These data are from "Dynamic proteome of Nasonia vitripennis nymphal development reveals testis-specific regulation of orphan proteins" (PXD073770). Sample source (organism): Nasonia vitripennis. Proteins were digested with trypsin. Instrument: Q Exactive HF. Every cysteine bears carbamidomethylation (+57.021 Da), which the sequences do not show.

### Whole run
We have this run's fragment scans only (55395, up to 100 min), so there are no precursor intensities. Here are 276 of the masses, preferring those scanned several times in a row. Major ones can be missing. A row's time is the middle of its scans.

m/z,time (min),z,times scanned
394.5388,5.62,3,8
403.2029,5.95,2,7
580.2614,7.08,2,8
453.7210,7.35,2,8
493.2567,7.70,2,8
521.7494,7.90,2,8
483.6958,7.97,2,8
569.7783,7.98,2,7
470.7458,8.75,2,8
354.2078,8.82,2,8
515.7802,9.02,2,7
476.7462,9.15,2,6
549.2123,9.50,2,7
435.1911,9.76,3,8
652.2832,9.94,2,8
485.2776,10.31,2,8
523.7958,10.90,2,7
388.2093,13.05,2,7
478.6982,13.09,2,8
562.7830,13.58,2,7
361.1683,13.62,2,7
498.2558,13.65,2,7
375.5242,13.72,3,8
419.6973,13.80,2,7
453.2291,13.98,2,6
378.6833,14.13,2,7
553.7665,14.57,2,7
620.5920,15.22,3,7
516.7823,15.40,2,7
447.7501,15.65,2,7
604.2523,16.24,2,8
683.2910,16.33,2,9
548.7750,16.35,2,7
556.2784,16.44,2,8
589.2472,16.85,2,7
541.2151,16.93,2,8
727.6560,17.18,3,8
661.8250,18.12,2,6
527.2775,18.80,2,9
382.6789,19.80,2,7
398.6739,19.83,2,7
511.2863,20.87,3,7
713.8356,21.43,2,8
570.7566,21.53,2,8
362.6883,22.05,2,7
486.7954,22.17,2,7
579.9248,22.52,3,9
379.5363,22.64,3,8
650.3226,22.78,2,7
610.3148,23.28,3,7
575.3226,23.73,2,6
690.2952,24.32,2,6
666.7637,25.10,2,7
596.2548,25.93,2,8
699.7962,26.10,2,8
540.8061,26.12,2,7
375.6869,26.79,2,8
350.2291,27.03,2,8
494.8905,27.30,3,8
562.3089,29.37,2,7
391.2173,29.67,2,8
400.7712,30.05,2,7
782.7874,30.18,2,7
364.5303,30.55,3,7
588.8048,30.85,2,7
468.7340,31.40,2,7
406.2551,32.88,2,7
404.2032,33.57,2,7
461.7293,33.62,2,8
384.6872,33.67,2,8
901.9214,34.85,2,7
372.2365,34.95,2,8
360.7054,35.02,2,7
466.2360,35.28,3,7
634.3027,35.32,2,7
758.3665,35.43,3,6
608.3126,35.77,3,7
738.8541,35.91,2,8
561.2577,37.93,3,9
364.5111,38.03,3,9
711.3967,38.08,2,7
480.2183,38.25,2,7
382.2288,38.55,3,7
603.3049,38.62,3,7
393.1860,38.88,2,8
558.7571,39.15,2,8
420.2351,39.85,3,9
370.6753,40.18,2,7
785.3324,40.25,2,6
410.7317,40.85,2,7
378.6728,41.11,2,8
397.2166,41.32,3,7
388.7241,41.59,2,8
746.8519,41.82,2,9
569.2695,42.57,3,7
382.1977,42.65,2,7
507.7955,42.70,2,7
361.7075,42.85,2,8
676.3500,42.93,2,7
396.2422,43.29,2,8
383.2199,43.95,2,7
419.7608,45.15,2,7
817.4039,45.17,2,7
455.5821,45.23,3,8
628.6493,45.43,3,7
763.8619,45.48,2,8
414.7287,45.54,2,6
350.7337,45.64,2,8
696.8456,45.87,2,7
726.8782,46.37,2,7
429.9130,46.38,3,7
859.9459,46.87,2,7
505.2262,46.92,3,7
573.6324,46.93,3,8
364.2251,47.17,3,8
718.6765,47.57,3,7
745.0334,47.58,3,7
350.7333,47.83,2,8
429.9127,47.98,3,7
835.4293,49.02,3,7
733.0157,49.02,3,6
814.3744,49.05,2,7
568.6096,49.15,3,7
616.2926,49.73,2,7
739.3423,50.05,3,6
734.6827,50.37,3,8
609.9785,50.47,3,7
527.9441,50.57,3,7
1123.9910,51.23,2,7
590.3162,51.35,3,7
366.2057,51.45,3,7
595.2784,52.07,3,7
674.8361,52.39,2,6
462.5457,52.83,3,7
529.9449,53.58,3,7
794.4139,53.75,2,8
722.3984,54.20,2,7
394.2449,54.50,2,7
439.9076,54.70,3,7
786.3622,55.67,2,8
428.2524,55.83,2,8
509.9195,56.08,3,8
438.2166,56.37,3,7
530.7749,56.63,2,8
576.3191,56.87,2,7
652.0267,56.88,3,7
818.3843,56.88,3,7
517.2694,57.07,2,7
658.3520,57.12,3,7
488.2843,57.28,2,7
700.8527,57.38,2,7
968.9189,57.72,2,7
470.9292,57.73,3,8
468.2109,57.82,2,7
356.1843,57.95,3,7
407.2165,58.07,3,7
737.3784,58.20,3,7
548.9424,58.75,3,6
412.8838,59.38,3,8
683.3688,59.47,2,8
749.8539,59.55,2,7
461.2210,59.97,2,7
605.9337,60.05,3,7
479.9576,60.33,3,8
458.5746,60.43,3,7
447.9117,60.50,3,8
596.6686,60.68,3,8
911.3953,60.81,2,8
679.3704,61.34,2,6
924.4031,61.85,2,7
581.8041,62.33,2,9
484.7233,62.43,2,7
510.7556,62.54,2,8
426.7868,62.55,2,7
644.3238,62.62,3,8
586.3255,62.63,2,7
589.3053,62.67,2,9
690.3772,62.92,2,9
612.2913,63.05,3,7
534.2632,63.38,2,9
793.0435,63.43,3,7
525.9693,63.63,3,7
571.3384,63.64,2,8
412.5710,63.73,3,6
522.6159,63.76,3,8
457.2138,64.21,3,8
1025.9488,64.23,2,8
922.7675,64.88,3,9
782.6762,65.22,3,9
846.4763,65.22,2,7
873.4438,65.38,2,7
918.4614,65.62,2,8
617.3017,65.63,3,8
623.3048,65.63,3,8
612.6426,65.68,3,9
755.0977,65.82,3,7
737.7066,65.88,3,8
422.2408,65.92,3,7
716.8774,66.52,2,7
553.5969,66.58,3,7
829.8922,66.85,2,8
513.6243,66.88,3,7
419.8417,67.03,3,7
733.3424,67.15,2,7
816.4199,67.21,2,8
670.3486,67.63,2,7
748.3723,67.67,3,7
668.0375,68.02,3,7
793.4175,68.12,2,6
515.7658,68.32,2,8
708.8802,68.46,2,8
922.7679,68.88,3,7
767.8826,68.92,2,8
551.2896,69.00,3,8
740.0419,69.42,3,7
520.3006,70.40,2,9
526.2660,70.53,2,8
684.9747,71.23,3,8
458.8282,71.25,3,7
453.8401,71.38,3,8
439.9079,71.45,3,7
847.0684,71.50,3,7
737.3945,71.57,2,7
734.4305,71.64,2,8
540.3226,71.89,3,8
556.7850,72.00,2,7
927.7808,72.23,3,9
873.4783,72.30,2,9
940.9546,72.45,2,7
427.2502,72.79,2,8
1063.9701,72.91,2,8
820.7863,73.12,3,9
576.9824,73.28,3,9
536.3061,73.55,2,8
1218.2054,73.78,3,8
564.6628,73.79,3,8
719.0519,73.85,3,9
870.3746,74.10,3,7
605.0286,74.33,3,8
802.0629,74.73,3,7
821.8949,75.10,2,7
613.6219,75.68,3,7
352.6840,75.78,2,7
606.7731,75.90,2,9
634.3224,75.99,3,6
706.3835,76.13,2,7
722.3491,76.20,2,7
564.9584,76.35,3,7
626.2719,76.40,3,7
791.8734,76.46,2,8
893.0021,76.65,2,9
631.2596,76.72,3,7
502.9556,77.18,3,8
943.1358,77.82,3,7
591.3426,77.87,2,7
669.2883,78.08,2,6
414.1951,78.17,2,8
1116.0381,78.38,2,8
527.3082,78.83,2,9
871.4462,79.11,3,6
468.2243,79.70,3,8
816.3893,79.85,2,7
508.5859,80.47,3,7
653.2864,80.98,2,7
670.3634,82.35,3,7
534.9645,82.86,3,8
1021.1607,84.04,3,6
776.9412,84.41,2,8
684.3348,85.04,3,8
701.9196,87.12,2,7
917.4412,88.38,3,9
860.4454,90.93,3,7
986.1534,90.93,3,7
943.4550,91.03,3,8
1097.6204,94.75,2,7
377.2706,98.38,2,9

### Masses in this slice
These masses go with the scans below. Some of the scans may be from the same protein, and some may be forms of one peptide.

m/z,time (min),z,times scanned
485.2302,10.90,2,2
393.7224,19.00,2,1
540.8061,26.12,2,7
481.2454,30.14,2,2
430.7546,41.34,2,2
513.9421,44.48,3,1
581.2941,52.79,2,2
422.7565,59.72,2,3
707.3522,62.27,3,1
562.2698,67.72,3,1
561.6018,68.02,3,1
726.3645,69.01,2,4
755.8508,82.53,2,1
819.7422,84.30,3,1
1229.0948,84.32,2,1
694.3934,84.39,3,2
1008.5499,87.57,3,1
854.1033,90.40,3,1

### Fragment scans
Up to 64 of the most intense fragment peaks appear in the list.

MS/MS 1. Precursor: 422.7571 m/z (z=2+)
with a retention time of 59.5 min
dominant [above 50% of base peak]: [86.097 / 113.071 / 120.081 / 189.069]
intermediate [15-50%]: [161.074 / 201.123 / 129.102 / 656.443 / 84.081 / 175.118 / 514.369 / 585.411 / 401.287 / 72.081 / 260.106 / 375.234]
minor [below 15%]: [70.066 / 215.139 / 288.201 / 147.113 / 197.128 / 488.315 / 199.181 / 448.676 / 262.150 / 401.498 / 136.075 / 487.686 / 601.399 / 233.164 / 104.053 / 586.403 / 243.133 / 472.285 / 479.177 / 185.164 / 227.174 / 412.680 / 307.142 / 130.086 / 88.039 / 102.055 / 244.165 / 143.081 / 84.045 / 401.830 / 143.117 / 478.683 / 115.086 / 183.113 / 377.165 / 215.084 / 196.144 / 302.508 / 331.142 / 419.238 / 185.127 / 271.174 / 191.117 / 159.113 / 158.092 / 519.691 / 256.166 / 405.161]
Candidate peptides:
1) GMAAILLR (confidence 99%)
From: TOG domain-containing protein (100114314, A0A7M7G908)
Interpreted peaks:
imm. L/I	86.097
imm. M	104.053
internal-AA-CO	115.086
internal-AA	143.081
y1-NH3	158.092
a2	161.074
y1	175.118
internal-AI	185.127
b2	189.069
internal-IL-CO	199.181
internal-IL	227.174
internal-AAI	256.166
b3	260.106
y2-NH3	271.174
y2	288.201
b4	331.142
y3	401.287
y4	514.369
y5	585.411
y6	656.443

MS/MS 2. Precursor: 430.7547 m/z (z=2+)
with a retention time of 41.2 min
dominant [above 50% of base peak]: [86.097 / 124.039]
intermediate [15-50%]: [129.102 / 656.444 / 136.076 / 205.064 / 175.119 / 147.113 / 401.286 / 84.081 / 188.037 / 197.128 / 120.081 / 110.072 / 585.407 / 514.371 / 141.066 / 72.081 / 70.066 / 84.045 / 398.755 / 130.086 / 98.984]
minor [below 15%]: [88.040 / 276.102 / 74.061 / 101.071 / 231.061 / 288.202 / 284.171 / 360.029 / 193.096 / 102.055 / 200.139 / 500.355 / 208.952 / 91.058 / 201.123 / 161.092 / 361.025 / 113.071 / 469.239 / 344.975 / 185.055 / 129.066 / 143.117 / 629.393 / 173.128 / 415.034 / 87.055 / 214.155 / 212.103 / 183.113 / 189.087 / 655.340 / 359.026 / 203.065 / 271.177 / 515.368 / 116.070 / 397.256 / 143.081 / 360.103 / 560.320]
Relative to scan 1, this peptide measures about 16.00 Da heavier. Shared peaks include that scan's y1, y2, y3, y4, y5 and y6. Shifted by that mass: scan 1's b2 to 205.064, b3 to 276.102.
Candidate peptides:
1) GM[Oxidation]AAILLR (confidence 99%)
From: TOG domain-containing protein (100114314, A0A7M7G908)
Interpreted peaks:
imm. L/I	86.097
b2-CH4SO	141.066
y1	175.119
b2	205.064
b3-CH4SO	212.103
y2-NH3	271.177
b3	276.102
y2	288.202
precursor-CH4SO^2+	398.755
y3	401.286
y4	514.371
y5	585.407
y6	656.444

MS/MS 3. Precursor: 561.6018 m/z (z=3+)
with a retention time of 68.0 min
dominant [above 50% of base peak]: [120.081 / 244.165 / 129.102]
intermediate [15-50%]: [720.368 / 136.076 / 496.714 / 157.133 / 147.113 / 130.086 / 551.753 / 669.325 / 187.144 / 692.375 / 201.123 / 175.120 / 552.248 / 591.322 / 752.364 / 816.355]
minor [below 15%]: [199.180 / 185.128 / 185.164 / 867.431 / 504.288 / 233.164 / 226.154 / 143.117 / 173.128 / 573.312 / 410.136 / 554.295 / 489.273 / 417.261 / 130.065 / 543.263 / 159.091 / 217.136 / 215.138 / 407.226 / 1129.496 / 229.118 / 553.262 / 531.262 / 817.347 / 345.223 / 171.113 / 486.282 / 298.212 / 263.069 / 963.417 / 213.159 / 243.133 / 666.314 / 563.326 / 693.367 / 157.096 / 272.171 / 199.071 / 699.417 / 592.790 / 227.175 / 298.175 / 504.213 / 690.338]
Candidate peptides:
1) RLFSSEFM[Oxidation]DFYPK (confidence 99%)
From: TOG domain-containing protein (100114314, A0A7M7G908)
Interpreted peaks:
imm. F	120.081
y1-H2O	129.102
y1-NH3	130.086
imm. Y	136.076
y1	147.113
y2-H2O	226.154
y2	244.165
internal-M[Oxidation]D	263.069
y3	407.226
internal-FM[Oxidation]D	410.136
b3	417.261
b4-H2O	486.282
b4	504.288
y4	554.295
a5	563.326
b5-H2O	573.312
b5	591.322
y5	669.325
b6	720.368
y6	816.355
b7	867.431
y7	963.417
b9	1129.496

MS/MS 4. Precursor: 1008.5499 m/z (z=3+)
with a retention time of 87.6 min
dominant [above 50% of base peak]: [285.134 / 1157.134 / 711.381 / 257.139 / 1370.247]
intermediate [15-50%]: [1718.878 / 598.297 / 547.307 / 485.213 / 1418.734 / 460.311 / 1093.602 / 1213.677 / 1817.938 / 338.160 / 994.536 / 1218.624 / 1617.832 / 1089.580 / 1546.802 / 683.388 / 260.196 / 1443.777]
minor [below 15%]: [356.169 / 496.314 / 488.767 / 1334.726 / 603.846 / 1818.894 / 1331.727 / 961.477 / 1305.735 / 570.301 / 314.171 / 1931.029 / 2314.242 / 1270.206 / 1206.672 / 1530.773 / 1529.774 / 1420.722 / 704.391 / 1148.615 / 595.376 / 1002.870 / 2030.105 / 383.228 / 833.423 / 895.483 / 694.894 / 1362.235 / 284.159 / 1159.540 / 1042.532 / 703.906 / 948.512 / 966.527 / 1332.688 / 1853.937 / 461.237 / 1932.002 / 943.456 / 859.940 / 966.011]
Candidate peptides:
1) HFAELLPSVVLVTAQSIEKQEEDSLLK (confidence 99%)
From: TOG domain-containing protein (100114314, A0A7M7G908)
Interpreted peaks:
a2	257.139
y2	260.196
internal-PSV	284.159
b2	285.134
internal-AEL	314.171
b3-H2O	338.160
b3	356.169
internal-PSVV	383.228
y4	460.311
internal-FAEL	461.237
b4	485.213
b9-H2O^2+	488.767
internal-PSVVL	496.314
b10^2+	547.307
a5	570.301
internal-PSVVLV	595.376
b5	598.297
b11^2+	603.846
a6	683.388
b13-H2O^2+	694.894
b13^2+	703.906
y6	704.391
b6	711.381
y7	833.423
y15^2+	859.940
b8	895.483
y8-H2O	943.456
y8	961.477
y17^2+	966.011
b9	994.536
precursor-NH3^3+	1002.870
y9	1089.580
b10	1093.602
y21-NH3^2+	1148.615
y21^2+	1157.134
b11	1206.672
y22^2+	1213.677
y10	1218.624
y23^2+	1270.206
b12	1305.735
y11	1331.727
y24^2+	1334.726
y25^2+	1370.247
y12	1418.734
y26^2+	1443.777
y13-NH3	1529.774
y13-NH3 iso1	1530.773
y13	1546.802
y14	1617.832
y15	1718.878
y16	1817.938
y17	1931.029
y18	2030.105

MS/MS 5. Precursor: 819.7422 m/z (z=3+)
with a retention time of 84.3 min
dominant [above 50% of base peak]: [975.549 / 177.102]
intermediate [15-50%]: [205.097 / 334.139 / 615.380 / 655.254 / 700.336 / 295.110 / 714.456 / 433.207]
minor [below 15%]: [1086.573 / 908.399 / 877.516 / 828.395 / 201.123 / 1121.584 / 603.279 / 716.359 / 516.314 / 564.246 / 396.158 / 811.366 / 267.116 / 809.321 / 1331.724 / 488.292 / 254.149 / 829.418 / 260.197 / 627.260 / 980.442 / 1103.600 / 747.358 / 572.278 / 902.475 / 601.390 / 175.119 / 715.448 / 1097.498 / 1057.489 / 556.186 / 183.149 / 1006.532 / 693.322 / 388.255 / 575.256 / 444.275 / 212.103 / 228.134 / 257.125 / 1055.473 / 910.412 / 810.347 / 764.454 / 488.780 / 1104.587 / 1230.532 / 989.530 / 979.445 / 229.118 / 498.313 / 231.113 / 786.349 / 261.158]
Candidate peptides:
1) M[Oxidation]FTCVPGVFGNQQPNYLDLIK (confidence 90%)
From: TOG domain-containing protein (100114314, A0A7M7G908)
Interpreted peaks:
b2-CH4SO	231.113
internal-VPG	254.149
y2	260.197
a2	267.116
b2	295.110
b3	396.158
b4	556.186
internal-PGVFGN	572.278
y5	601.390
internal-PNYLD	603.279
a5	627.260
b5	655.254
internal-PNYLDL	716.359
y6	764.454
b7	809.321
b8	908.399
y8	975.549
b9	1055.473
y9-NH3	1086.573
y9	1103.600

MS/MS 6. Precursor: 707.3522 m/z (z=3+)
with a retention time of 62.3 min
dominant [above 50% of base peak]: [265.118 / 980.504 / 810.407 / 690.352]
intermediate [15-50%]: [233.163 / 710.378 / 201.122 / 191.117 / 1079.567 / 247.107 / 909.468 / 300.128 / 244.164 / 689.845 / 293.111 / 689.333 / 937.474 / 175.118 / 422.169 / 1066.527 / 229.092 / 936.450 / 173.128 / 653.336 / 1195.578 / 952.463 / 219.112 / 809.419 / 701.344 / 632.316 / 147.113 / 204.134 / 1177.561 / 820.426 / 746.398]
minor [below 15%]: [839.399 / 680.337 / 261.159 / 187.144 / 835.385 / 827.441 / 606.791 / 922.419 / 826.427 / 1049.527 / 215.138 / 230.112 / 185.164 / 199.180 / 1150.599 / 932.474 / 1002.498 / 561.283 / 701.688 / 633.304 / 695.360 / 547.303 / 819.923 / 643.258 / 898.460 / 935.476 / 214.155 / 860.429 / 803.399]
Candidate peptides:
1) QEEDSLLKGM[Oxidation]IDLAESTPK (confidence 65%)
2) none of these (confidence 35%)
From: TOG domain-containing protein (100114314, A0A7M7G908), if the peptide is right
Interpreted peaks:
y1	147.113
a2	230.112
y2	244.164
y5	561.283
y6	632.316
y12^2+	653.336
precursor-H2O^3+	701.344
y8	860.429
y11	1177.561

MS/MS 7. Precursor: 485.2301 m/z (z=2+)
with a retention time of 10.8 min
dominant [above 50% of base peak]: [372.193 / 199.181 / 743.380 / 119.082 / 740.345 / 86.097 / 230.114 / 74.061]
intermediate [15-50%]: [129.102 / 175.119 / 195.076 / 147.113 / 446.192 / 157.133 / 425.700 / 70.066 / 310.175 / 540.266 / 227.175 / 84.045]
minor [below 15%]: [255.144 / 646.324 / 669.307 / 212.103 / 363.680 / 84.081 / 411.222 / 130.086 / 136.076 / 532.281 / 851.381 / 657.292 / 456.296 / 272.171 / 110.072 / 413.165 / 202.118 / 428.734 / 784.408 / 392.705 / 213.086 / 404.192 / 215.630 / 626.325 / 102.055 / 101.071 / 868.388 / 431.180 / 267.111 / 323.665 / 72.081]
Candidate peptides:
1) TQAEETYK (confidence 99%)
From: TOG domain-containing protein (100114314, A0A7M7G908)
Interpreted peaks:
a1	74.061
imm. E-H2O	84.045
imm. K-NH3	84.081
imm. Q	101.071
imm. E	102.055
y1-H2O	129.102
y1-NH3	130.086
imm. Y	136.076
y1	147.113
a2	202.118
b2-H2O	212.103
b2-NH3	213.086
b2	230.114
y2	310.175
y3	411.222
b4-NH3	413.165
y7-H2O^2+	425.700
y4	540.266
y5	669.307
y6	740.345
y7-NH3	851.381

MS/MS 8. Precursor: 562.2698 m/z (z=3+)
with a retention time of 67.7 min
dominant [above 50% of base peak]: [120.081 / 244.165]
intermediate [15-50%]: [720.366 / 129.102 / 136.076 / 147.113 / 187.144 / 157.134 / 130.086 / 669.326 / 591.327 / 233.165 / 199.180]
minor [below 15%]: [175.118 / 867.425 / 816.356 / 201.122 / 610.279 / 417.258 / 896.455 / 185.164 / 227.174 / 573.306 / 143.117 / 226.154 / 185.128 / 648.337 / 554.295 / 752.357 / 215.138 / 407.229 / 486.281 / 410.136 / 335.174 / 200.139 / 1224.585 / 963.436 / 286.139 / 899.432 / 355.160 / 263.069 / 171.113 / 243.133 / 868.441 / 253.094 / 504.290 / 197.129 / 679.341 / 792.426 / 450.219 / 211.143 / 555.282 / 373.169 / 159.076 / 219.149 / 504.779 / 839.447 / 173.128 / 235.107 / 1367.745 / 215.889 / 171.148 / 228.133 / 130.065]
Candidate peptides:
1) RLFSSEFM[Oxidation]DFYPK via the M+2 peak (confidence 99%)
From: TOG domain-containing protein (100114314, A0A7M7G908)
Interpreted peaks:
imm. F	120.081
y1-H2O	129.102
y1-NH3	130.086
imm. Y	136.076
y1	147.113
y2-H2O	226.154
internal-FS	235.107
y2	244.165
internal-M[Oxidation]D	263.069
y3	407.229
internal-FM[Oxidation]D	410.136
b3	417.258
b4-H2O	486.281
b4	504.290
y4	554.295
b5-H2O	573.306
b5	591.327
y5	669.326
b6	720.366
y6-CH4SO	752.357
y6	816.356
b7	867.425
y7-CH4SO	899.432
y7	963.436

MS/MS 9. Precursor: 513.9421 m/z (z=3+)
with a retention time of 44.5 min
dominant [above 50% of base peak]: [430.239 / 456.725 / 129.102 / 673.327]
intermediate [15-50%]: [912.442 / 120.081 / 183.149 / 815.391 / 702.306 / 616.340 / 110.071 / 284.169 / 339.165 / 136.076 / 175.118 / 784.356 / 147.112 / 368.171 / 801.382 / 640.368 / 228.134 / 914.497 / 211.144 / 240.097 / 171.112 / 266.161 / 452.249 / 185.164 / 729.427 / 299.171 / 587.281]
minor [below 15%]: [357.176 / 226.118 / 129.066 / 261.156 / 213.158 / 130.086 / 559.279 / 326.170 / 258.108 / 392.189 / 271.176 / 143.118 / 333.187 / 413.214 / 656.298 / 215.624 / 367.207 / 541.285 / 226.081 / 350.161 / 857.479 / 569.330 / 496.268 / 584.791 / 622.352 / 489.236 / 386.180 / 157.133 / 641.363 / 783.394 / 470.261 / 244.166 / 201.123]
Candidate peptides:
1) EQVLVAVQNEPSAR (confidence 99%)
From: TOG domain-containing protein (100114314, A0A7M7G908)
Interpreted peaks:
y1	175.118
y4^2+	215.624
b2-H2O	240.097
b2	258.108
y3	333.187
b3-H2O	339.165
b3	357.176
y7-H2O^2+	392.189
y4-NH3	413.214
y4	430.239
b4-H2O	452.249
b4	470.261
y5	559.279
b5	569.330
b6-H2O	622.352
b6	640.368
y6-NH3	656.298
y6	673.327
y7-NH3	784.356
y7	801.382
Apparently also in the isolation window: LGGAIAEQLR, charge 2, m/z 514.30; its peaks: b2 171.112, b3 228.134, b4 299.171, y5 616.340, y6 729.427, y8 857.479

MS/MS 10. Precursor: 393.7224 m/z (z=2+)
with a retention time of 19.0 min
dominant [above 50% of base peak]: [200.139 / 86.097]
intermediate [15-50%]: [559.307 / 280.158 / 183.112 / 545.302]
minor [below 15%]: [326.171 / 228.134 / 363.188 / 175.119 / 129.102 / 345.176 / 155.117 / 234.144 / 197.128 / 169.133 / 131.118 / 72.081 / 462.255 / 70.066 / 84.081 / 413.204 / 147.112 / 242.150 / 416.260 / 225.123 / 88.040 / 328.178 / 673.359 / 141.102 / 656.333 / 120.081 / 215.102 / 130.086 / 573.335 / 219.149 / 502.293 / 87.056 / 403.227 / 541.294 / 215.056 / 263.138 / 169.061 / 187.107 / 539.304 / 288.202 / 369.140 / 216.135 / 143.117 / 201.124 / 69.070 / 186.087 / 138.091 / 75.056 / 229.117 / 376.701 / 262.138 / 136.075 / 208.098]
Candidate peptides:
1) NLPVESK (confidence 99%)
From: TOG domain-containing protein (100114314, A0A7M7G908)
Interpreted peaks:
imm. P	70.066
imm. V	72.081
imm. K-NH3	84.081
imm. L/I	86.097
a1	87.056
y1-H2O	129.102
y1-NH3	130.086
y1	147.112
internal-PV-CO	169.133
internal-PV	197.128
a2	200.139
internal-VE-CO	201.124
y2-H2O	216.135
b2	228.134
internal-VE	229.117
y2	234.144
y5^2+	280.158
internal-PVE	326.171
y3-H2O	345.176
y3	363.188
internal-PVES	413.204
y4	462.255
y5-H2O	541.294
y5	559.307

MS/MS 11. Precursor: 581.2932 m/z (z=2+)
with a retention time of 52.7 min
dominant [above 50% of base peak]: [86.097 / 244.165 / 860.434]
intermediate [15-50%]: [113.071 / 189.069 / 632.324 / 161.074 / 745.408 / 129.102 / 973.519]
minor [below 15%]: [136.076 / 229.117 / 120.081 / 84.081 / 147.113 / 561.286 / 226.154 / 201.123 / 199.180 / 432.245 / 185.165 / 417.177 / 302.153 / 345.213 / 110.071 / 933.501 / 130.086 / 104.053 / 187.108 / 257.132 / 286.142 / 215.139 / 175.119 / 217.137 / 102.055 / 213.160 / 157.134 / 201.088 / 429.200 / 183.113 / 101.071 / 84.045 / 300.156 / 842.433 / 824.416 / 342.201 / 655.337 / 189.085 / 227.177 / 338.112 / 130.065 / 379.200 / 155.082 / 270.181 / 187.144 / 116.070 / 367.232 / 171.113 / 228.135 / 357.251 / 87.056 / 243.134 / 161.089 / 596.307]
Candidate peptides:
1) GMIDLAESTPK (confidence 99%)
From: TOG domain-containing protein (100114314, A0A7M7G908)
Interpreted peaks:
imm. E-H2O	84.045
imm. K-NH3	84.081
imm. L/I	86.097
imm. E	102.055
imm. M	104.053
y1-H2O	129.102
y1-NH3	130.086
y1	147.113
a2	161.074
b2	189.069
internal-ST	189.085
internal-AE	201.088
internal-ID-CO	201.123
y2-H2O	226.154
internal-ID	229.117
y2	244.165
internal-STP	286.142
internal-DLA	300.156
b3	302.153
internal-IDL	342.201
y3	345.213
b4	417.177
internal-DLAE	429.200
y4	432.245
y5	561.286
y6	632.324
y7	745.408
y8-H2O	842.433
y8	860.434
y9	973.519

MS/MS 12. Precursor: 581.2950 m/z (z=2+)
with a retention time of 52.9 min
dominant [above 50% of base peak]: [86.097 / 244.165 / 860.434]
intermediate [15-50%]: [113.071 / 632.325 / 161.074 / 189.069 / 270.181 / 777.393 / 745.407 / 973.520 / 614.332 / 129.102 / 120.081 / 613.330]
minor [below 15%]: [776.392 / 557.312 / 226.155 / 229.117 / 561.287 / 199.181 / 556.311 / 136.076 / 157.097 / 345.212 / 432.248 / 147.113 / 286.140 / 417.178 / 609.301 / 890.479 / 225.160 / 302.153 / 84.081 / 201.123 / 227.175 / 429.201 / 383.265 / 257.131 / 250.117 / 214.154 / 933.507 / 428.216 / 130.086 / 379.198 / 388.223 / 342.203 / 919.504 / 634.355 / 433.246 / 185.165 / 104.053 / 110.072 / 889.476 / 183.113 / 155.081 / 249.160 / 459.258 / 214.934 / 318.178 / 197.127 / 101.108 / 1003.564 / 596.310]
Same precursor as scan 11 and at about the same time. Recurring here: scan 11's y2, y3, y4, y5, y6, y7, y8 and y9.
Candidate peptides:
1) GMIDLAESTPK (confidence 99%)
From: TOG domain-containing protein (100114314, A0A7M7G908)
Interpreted peaks:
imm. K-NH3	84.081
imm. L/I	86.097
imm. K	101.108
imm. M	104.053
y1-H2O	129.102
y1-NH3	130.086
y1	147.113
a2	161.074
b2	189.069
internal-ID-CO	201.123
y2-H2O	226.155
internal-ID	229.117
y2	244.165
internal-STP	286.140
b3	302.153
internal-IDL	342.203
y3	345.212
b4	417.178
y4	432.248
y5	561.287
y6	632.325
y7	745.407
y8	860.434
y9	973.520

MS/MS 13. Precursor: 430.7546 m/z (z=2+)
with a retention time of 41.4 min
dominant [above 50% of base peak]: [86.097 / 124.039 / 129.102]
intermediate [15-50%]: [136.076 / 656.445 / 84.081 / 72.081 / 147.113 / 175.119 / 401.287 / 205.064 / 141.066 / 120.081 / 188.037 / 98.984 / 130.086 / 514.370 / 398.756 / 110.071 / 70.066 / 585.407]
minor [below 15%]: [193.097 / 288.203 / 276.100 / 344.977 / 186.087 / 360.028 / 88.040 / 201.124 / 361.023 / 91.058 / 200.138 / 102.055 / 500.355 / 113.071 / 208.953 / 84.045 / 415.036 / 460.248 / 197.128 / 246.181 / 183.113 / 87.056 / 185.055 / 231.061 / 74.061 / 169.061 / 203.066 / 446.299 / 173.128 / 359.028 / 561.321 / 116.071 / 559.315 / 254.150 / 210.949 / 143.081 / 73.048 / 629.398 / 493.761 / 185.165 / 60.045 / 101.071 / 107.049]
The same precursor as scan 2 and at about the same time. Shared peaks include scan 2's b2, b3, y1, y2, y3, y4, y5 and y6.
Candidate peptides:
1) GM[Oxidation]AAILLR (confidence 99%)
From: TOG domain-containing protein (100114314, A0A7M7G908)
Interpreted peaks:
imm. L/I	86.097
b2-CH4SO	141.066
y1	175.119
b2	205.064
b3	276.100
y2	288.203
precursor-CH4SO^2+	398.756
y3	401.287
y4	514.370
y5	585.407
y6	656.445

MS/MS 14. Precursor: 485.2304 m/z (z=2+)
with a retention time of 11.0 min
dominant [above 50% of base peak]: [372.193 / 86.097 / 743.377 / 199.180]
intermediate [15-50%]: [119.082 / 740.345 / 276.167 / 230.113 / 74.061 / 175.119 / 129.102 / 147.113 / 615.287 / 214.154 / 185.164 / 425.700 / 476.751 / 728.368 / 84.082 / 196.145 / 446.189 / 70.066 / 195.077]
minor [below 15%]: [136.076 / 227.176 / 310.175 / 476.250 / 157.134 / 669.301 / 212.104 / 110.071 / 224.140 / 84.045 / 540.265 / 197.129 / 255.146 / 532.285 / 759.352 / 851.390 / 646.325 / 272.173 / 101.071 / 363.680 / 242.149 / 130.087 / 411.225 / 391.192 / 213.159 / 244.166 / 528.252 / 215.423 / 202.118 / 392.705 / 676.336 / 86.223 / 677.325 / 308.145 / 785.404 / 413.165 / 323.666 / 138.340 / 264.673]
The same precursor as scan 7 and at about the same time. Shared peaks include scan 7's b2, y1, y2, y3, y4 and y6.
Candidate peptides:
1) TQAEETYK (confidence 99%)
From: TOG domain-containing protein (100114314, A0A7M7G908)
Interpreted peaks:
a1	74.061
imm. E-H2O	84.045
imm. K-NH3	84.082
imm. Q	101.071
y1-H2O	129.102
y1-NH3	130.087
imm. Y	136.076
y1	147.113
a2	202.118
b2-H2O	212.104
b2	230.113
y2	310.175
y3	411.225
b4-NH3	413.165
y7-H2O^2+	425.700
y4	540.265
y6	740.345

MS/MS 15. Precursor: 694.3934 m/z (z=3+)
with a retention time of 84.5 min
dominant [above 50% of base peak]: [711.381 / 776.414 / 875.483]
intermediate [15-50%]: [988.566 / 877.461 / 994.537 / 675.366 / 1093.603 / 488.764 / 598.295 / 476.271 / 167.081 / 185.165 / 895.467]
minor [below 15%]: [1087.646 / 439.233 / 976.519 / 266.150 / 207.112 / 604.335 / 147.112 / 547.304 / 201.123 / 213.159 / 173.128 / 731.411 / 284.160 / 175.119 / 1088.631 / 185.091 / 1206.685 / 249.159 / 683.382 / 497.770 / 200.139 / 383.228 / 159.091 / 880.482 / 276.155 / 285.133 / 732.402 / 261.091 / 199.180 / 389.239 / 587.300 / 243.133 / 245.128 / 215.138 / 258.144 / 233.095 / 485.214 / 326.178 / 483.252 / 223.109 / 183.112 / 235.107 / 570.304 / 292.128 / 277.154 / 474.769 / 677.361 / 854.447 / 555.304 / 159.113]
Relative to scan 4, this peptide measures about 942.47 Da lighter. Shared peaks include that scan's b4, b5, b6, b8, b9, b10, b10^2+ and b11. Moved by the same mass: that scan's y9 to 147.112 (y1 here), y10 to 276.155 (y2 here), y12 to 476.271 (y4 here), y13 to 604.335 (y5 here), y14 to 675.366 (y6 here).
Candidate peptides:
1) HFAELLPSVVLVTAQSIEK (confidence 99%)
From: TOG domain-containing protein (100114314, A0A7M7G908)
Interpreted peaks:
y1	147.112
internal-PS-H2O	167.081
internal-VT-CO	173.128
internal-VT-H2O	183.112
internal-PS	185.091
internal-VL-CO	185.165
internal-VT	201.123
internal-VL	213.159
internal-EL-CO	215.138
internal-EL	243.133
y2-H2O	258.144
internal-PSV-H2O	266.150
y2	276.155
internal-PSV	284.160
b2	285.133
internal-PSVV	383.228
y3	389.239
b8-H2O^2+	439.233
y4	476.271
b4	485.214
b9-H2O^2+	488.764
b9^2+	497.770
b10^2+	547.304
a5	570.304
y5-NH3	587.300
b5	598.295
y5	604.335
y6	675.366
a6	683.382
b6	711.381
y7	776.414
y8	875.483
b8-H2O	877.461
b8	895.467
b9-H2O	976.519
y9	988.566
b9	994.537
b10	1093.603
b11	1206.685

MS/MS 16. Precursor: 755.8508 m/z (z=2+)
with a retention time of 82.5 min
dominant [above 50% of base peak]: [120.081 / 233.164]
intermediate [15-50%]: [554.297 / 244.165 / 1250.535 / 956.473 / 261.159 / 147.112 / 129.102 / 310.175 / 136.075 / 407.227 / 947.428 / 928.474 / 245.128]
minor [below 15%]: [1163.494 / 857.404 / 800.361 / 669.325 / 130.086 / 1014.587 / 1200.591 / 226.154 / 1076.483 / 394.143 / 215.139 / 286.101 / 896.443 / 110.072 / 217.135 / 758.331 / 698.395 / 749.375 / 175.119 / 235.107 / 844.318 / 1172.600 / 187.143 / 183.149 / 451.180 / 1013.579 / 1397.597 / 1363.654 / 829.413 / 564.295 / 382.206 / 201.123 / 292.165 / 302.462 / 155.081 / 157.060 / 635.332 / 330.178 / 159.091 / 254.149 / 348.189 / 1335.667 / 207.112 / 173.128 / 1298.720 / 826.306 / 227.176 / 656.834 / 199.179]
Against scan 3, this peptide measures about 172.10 Da lighter. The peaks in common include that scan's y1, y2, y3, y4 and y5.
Candidate peptides:
1) LFSSEFMDFYPK (confidence 99%)
From: TOG domain-containing protein (100114314, A0A7M7G908)
Interpreted peaks:
imm. F	120.081
y1-H2O	129.102
y1-NH3	130.086
imm. Y	136.075
y1	147.112
internal-FS-CO	207.112
y2-H2O	226.154
a2	233.164
internal-FS	235.107
y2	244.165
b2	261.159
b3-H2O	330.178
b3	348.189
internal-FMD	394.143
y3	407.227
internal-FSSE	451.180
y4	554.297
y5	669.325
y6	800.361
y7	947.428
y8	1076.483
y9	1163.494
y10	1250.535
y11	1397.597
Apparently also in the isolation window: RDWWNVVPFYK, charge 2, m/z 755.39; its peaks: y2 310.175, b5 758.331, b6 857.404, b7 956.473, b9 1200.591, b10 1363.654

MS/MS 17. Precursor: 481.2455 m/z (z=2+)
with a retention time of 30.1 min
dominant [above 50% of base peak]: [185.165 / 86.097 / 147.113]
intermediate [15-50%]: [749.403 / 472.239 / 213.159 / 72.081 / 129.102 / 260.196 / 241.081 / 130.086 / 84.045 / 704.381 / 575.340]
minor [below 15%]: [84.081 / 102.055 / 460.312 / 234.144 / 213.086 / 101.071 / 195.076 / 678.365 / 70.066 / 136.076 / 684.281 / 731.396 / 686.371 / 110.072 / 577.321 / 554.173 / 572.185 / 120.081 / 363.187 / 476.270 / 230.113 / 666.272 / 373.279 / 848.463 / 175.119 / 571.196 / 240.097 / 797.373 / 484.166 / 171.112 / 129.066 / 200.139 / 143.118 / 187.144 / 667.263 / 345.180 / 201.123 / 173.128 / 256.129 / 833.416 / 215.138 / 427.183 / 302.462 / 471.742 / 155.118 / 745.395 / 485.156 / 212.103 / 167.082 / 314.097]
Compared with scan 4, this peptide measures about 2062.15 Da lighter. Shared peaks include scan 4's y2, y4, y6 and y7.
Candidate peptides:
1) QEEDSLLK (confidence 99%)
From: TOG domain-containing protein (100114314, A0A7M7G908)
Interpreted peaks:
imm. E-H2O	84.045
imm. K-NH3	84.081
imm. L/I	86.097
a1	101.071
imm. E	102.055
y1-H2O	129.102
y1-NH3	130.086
y1	147.113
internal-SL-CO	173.128
internal-SL	201.123
a2	230.113
b2-H2O	240.097
b2-NH3	241.081
y2	260.196
y3	373.279
y4	460.312
precursor-H2O^2+	472.239
b4-H2O	484.166
b5-H2O	571.196
b5-NH3	572.185
y5	575.340
b6-H2O	684.281
y6-H2O	686.371
y6	704.381
b7-H2O	797.373
y7	833.416
Apparently also in the isolation window: LVATTLESK, charge 2, m/z 481.28; its peaks: b2 213.159, y2 234.144, y3 363.187, y4 476.270, y5 577.321, y6 678.365, y7 749.403

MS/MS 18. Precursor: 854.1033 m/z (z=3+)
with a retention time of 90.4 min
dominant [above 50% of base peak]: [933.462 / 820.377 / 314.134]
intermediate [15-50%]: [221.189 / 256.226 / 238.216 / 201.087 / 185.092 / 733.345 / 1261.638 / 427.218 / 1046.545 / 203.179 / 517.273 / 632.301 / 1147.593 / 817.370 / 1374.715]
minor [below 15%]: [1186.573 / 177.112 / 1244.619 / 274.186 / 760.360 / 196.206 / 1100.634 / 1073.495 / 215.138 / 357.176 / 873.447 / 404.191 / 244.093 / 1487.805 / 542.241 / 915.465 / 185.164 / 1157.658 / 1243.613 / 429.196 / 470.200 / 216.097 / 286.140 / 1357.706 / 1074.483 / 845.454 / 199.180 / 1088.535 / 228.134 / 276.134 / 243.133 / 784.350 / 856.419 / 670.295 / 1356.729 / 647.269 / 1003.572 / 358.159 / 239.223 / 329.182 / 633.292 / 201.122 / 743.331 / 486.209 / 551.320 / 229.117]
Candidate peptides:
1) [Acetyl]-AAELDQFQQLLNTLLSTDNEVR (confidence 99%)
From: TOG domain-containing protein (100114314, A0A7M7G908)
Interpreted peaks:
b2	185.092
internal-AE	201.087
internal-LS	201.122
internal-TL	215.138
internal-NT	216.097
internal-LN	228.134
internal-LD	229.117
internal-EL	243.133
internal-DQ	244.093
y2	274.186
internal-QF	276.134
a3	286.140
b3	314.134
internal-LNT	329.182
internal-LDQ	357.176
internal-ELD	358.159
internal-QFQ	404.191
b4	427.218
internal-AELD	429.196
y4	517.273
b5	542.241
y5	632.301
b6	670.295
y6	733.345
b7	817.370
y7	820.377
y8	933.462
y9	1046.545
b9	1073.495
y10	1147.593
b10	1186.573
y11-H2O	1243.613
y11-NH3	1244.619
y11	1261.638
y12-NH3	1357.706
y12	1374.715
y13	1487.805

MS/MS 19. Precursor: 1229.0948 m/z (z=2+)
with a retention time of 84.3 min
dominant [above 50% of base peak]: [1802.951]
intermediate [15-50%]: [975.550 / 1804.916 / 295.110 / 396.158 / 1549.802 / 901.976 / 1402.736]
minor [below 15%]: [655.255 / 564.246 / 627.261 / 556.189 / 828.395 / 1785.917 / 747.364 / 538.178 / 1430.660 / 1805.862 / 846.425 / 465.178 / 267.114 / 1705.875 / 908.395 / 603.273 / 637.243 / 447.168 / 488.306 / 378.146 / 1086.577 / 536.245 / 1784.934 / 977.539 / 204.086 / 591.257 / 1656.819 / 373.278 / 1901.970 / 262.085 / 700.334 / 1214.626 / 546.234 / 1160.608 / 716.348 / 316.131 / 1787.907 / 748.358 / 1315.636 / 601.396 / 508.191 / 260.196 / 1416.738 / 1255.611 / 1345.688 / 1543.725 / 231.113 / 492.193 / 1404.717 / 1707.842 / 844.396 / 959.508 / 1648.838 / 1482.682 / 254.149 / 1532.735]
The same neutral mass as scan 5, at another charge and at about the same time. Recurring here: that scan's b2, b3, b4, b5, b8, y2, y5 and y8.
Candidate peptides:
1) M[Oxidation]FTCVPGVFGNQQPNYLDLIK (confidence 90%)
From: TOG domain-containing protein (100114314, A0A7M7G908)
Interpreted peaks:
b2-CH4SO	231.113
internal-VPG	254.149
y2	260.196
internal-TC	262.085
a2	267.114
b2	295.110
y3	373.278
b3-H2O	378.146
b3	396.158
y4	488.306
b4-CH4SO	492.193
b4-H2O	538.178
b4	556.189
b5-CH4SO	591.257
y5	601.396
internal-PNYLD	603.273
a5	627.261
b5-H2O	637.243
b5	655.255
b8-CH4SO	844.396
y16^2+	901.976
b8	908.395
y8	975.550
y9-NH3	1086.577
y10-NH3	1214.626
y11	1345.688
y12	1402.736
y13	1549.802
y14	1648.838
y15	1705.875
y16-H2O	1784.934
y16-NH3	1785.917
y16	1802.951

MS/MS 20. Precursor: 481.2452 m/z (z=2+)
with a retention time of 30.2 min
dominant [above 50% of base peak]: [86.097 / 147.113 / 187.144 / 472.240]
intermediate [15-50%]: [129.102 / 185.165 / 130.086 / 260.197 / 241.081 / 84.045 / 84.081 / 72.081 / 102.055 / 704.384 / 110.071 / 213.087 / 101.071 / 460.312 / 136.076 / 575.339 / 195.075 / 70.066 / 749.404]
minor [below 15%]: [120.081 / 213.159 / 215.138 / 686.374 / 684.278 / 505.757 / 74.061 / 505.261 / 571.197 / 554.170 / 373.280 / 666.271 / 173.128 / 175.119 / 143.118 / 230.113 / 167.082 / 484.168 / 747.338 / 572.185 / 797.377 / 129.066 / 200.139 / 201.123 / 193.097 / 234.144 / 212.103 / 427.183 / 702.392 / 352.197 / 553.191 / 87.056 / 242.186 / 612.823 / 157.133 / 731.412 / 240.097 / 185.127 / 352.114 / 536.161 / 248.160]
The same precursor as scan 17 and at about the same time. The peaks in common include that scan's y1, y2, y3, y4, y5 and y6.
Candidate peptides:
1) QEEDSLLK (confidence 99%)
From: TOG domain-containing protein (100114314, A0A7M7G908)
Interpreted peaks:
imm. E-H2O	84.045
imm. K-NH3	84.081
imm. L/I	86.097
a1	101.071
imm. E	102.055
y1-H2O	129.102
y1-NH3	130.086
y1	147.113
internal-SL-CO	173.128
internal-SL	201.123
a2	230.113
b2-H2O	240.097
b2-NH3	241.081
y2-H2O	242.186
y2	260.197
y3	373.280
y4	460.312
precursor-H2O^2+	472.240
b4-H2O	484.168
b5-H2O	571.197
b5-NH3	572.185
y5	575.339
b6-H2O	684.278
y6-H2O	686.374
y6	704.384

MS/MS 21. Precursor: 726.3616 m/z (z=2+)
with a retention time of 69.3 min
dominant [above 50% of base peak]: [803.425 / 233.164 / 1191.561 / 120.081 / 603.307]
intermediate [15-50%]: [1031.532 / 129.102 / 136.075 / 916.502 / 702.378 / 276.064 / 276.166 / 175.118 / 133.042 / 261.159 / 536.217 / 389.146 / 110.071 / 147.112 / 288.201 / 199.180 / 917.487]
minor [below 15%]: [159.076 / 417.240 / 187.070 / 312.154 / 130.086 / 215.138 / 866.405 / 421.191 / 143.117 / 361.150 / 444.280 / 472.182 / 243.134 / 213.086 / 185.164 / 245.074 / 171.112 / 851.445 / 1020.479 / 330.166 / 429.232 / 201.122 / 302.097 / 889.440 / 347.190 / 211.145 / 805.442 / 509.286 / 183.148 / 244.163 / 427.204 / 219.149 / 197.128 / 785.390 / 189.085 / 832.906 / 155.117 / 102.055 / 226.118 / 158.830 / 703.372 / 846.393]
Candidate peptides:
1) FICDITVGEELR (confidence 99%)
From: TOG domain-containing protein (100114314, A0A7M7G908)
Interpreted peaks:
imm. E	102.055
imm. F	120.081
imm. C(cam)	133.042
internal-GE-CO	159.076
y1	175.118
internal-GE	187.070
internal-IT-H2O	197.128
internal-TV	201.122
internal-IT	215.138
a2	233.164
internal-EL	243.134
b2	261.159
internal-CD	276.064
y2	288.201
internal-DIT-H2O	312.154
internal-DIT	330.166
internal-ICD	389.146
y3	417.240
b3	421.191
internal-DITV	429.232
b4	536.217
y5	603.307
y6	702.378
y7	803.425
y8	916.502
y9	1031.532
y10	1191.561

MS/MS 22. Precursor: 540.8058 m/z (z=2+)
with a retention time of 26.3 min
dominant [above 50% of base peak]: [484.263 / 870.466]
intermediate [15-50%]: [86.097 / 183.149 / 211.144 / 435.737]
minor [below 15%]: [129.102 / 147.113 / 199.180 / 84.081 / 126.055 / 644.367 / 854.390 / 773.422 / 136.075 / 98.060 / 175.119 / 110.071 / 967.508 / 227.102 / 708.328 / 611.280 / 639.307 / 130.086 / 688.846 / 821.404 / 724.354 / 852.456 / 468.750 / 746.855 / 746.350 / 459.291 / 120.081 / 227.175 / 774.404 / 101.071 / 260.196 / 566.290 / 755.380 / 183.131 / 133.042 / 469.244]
Candidate peptides:
1) IPPEGQAQLK (confidence 99%)
From: TOG domain-containing protein (100114314, A0A7M7G908)
Interpreted peaks:
imm. K-NH3	84.081
imm. L/I	86.097
imm. Q	101.071
y1-H2O	129.102
y1-NH3	130.086
y1	147.113
a2	183.149
b2	211.144
internal-PE	227.102
y2	260.196
y8^2+	435.737
y4	459.291
y9^2+	484.263
internal-PEGQAQ	611.280
y6	644.367
y8-H2O	852.456
y8	870.466

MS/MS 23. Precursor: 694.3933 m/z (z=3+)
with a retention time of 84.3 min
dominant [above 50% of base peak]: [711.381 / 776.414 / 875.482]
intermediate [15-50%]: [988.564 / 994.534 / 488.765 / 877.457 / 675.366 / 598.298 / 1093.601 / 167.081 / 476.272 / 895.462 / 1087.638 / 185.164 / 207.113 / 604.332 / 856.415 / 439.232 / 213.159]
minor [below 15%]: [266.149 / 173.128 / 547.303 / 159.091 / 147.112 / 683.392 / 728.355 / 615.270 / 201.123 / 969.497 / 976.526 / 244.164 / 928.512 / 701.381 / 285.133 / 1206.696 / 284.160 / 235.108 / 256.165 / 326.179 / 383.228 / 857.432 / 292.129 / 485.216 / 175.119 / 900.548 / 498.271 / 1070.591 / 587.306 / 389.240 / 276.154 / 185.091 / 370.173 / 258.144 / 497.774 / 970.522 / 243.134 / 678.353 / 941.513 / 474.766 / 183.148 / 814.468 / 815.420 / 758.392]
Same precursor as scan 15 and at about the same time. Recurring here: scan 15's y2, y3, y4, y5, y6, y7, y8 and y9.
Candidate peptides:
1) HFAELLPSVVLVTAQSIEK (confidence 99%)
From: TOG domain-containing protein (100114314, A0A7M7G908)
Interpreted peaks:
y1	147.112
internal-PS-H2O	167.081
internal-VT-CO	173.128
internal-PS	185.091
internal-VL-CO	185.164
internal-VT	201.123
internal-VL	213.159
internal-EL	243.134
y2-H2O	258.144
internal-PSV-H2O	266.149
y2	276.154
internal-PSV	284.160
b2	285.133
internal-PSVV	383.228
y3	389.240
b8-H2O^2+	439.232
y4	476.272
b4	485.216
b9-H2O^2+	488.765
b9^2+	497.774
b10^2+	547.303
y5-NH3	587.306
b5	598.298
y5	604.332
y6	675.366
b6	711.381
y7	776.414
y8	875.482
b8-H2O	877.457
b8	895.462
b9-H2O	976.526
y9	988.564
b9	994.534
y10	1087.638
b10	1093.601
b11	1206.696

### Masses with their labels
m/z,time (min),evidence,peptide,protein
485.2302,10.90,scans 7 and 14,TQAEETYK,TOG domain-containing protein (A0A7M7G908)
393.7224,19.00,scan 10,NLPVESK,TOG domain-containing protein (A0A7M7G908)
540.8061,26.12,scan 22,IPPEGQAQLK,TOG domain-containing protein (A0A7M7G908)
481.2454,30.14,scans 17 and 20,QEEDSLLK,TOG domain-containing protein (A0A7M7G908)
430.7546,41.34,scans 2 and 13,GM[Oxidation]AAILLR,TOG domain-containing protein (A0A7M7G908)
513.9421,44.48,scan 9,EQVLVAVQNEPSAR,TOG domain-containing protein (A0A7M7G908)
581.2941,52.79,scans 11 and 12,GMIDLAESTPK,TOG domain-containing protein (A0A7M7G908)
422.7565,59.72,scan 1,GMAAILLR,TOG domain-containing protein (A0A7M7G908)
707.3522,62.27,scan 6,QEEDSLLKGM[Oxidation]IDLAESTPK (uncertain),"TOG domain-containing protein (A0A7M7G908), if the peptide is right"
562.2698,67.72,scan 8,RLFSSEFM[Oxidation]DFYPK via the M+2 peak,TOG domain-containing protein (A0A7M7G908)
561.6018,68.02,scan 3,RLFSSEFM[Oxidation]DFYPK,TOG domain-containing protein (A0A7M7G908)
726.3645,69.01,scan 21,FICDITVGEELR,TOG domain-containing protein (A0A7M7G908)
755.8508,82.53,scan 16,LFSSEFMDFYPK,TOG domain-containing protein (A0A7M7G908)
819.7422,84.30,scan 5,M[Oxidation]FTCVPGVFGNQQPNYLDLIK,TOG domain-containing protein (A0A7M7G908)
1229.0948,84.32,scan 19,M[Oxidation]FTCVPGVFGNQQPNYLDLIK,TOG domain-containing protein (A0A7M7G908)
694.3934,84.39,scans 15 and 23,HFAELLPSVVLVTAQSIEK,TOG domain-containing protein (A0A7M7G908)
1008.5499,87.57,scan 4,HFAELLPSVVLVTAQSIEKQEEDSLLK,TOG domain-containing protein (A0A7M7G908)
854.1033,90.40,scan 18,[Acetyl]-AAELDQFQQLLNTLLSTDNEVR,TOG domain-containing protein (A0A7M7G908)

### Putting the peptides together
- Scans 1, 2, 3, 4, 5, 7, 8, 9, 10, 11, 12, 13, 14, 15, 16, 17, 18, 19, 20, 21, 22 and 23: 14 peptides of TOG domain-containing protein (100114314, A0A7M7G908). These scans cover residues 2-38, 45-101, 151-171 and 210-247 of its 1096 residues. Scan 6 may belong here too.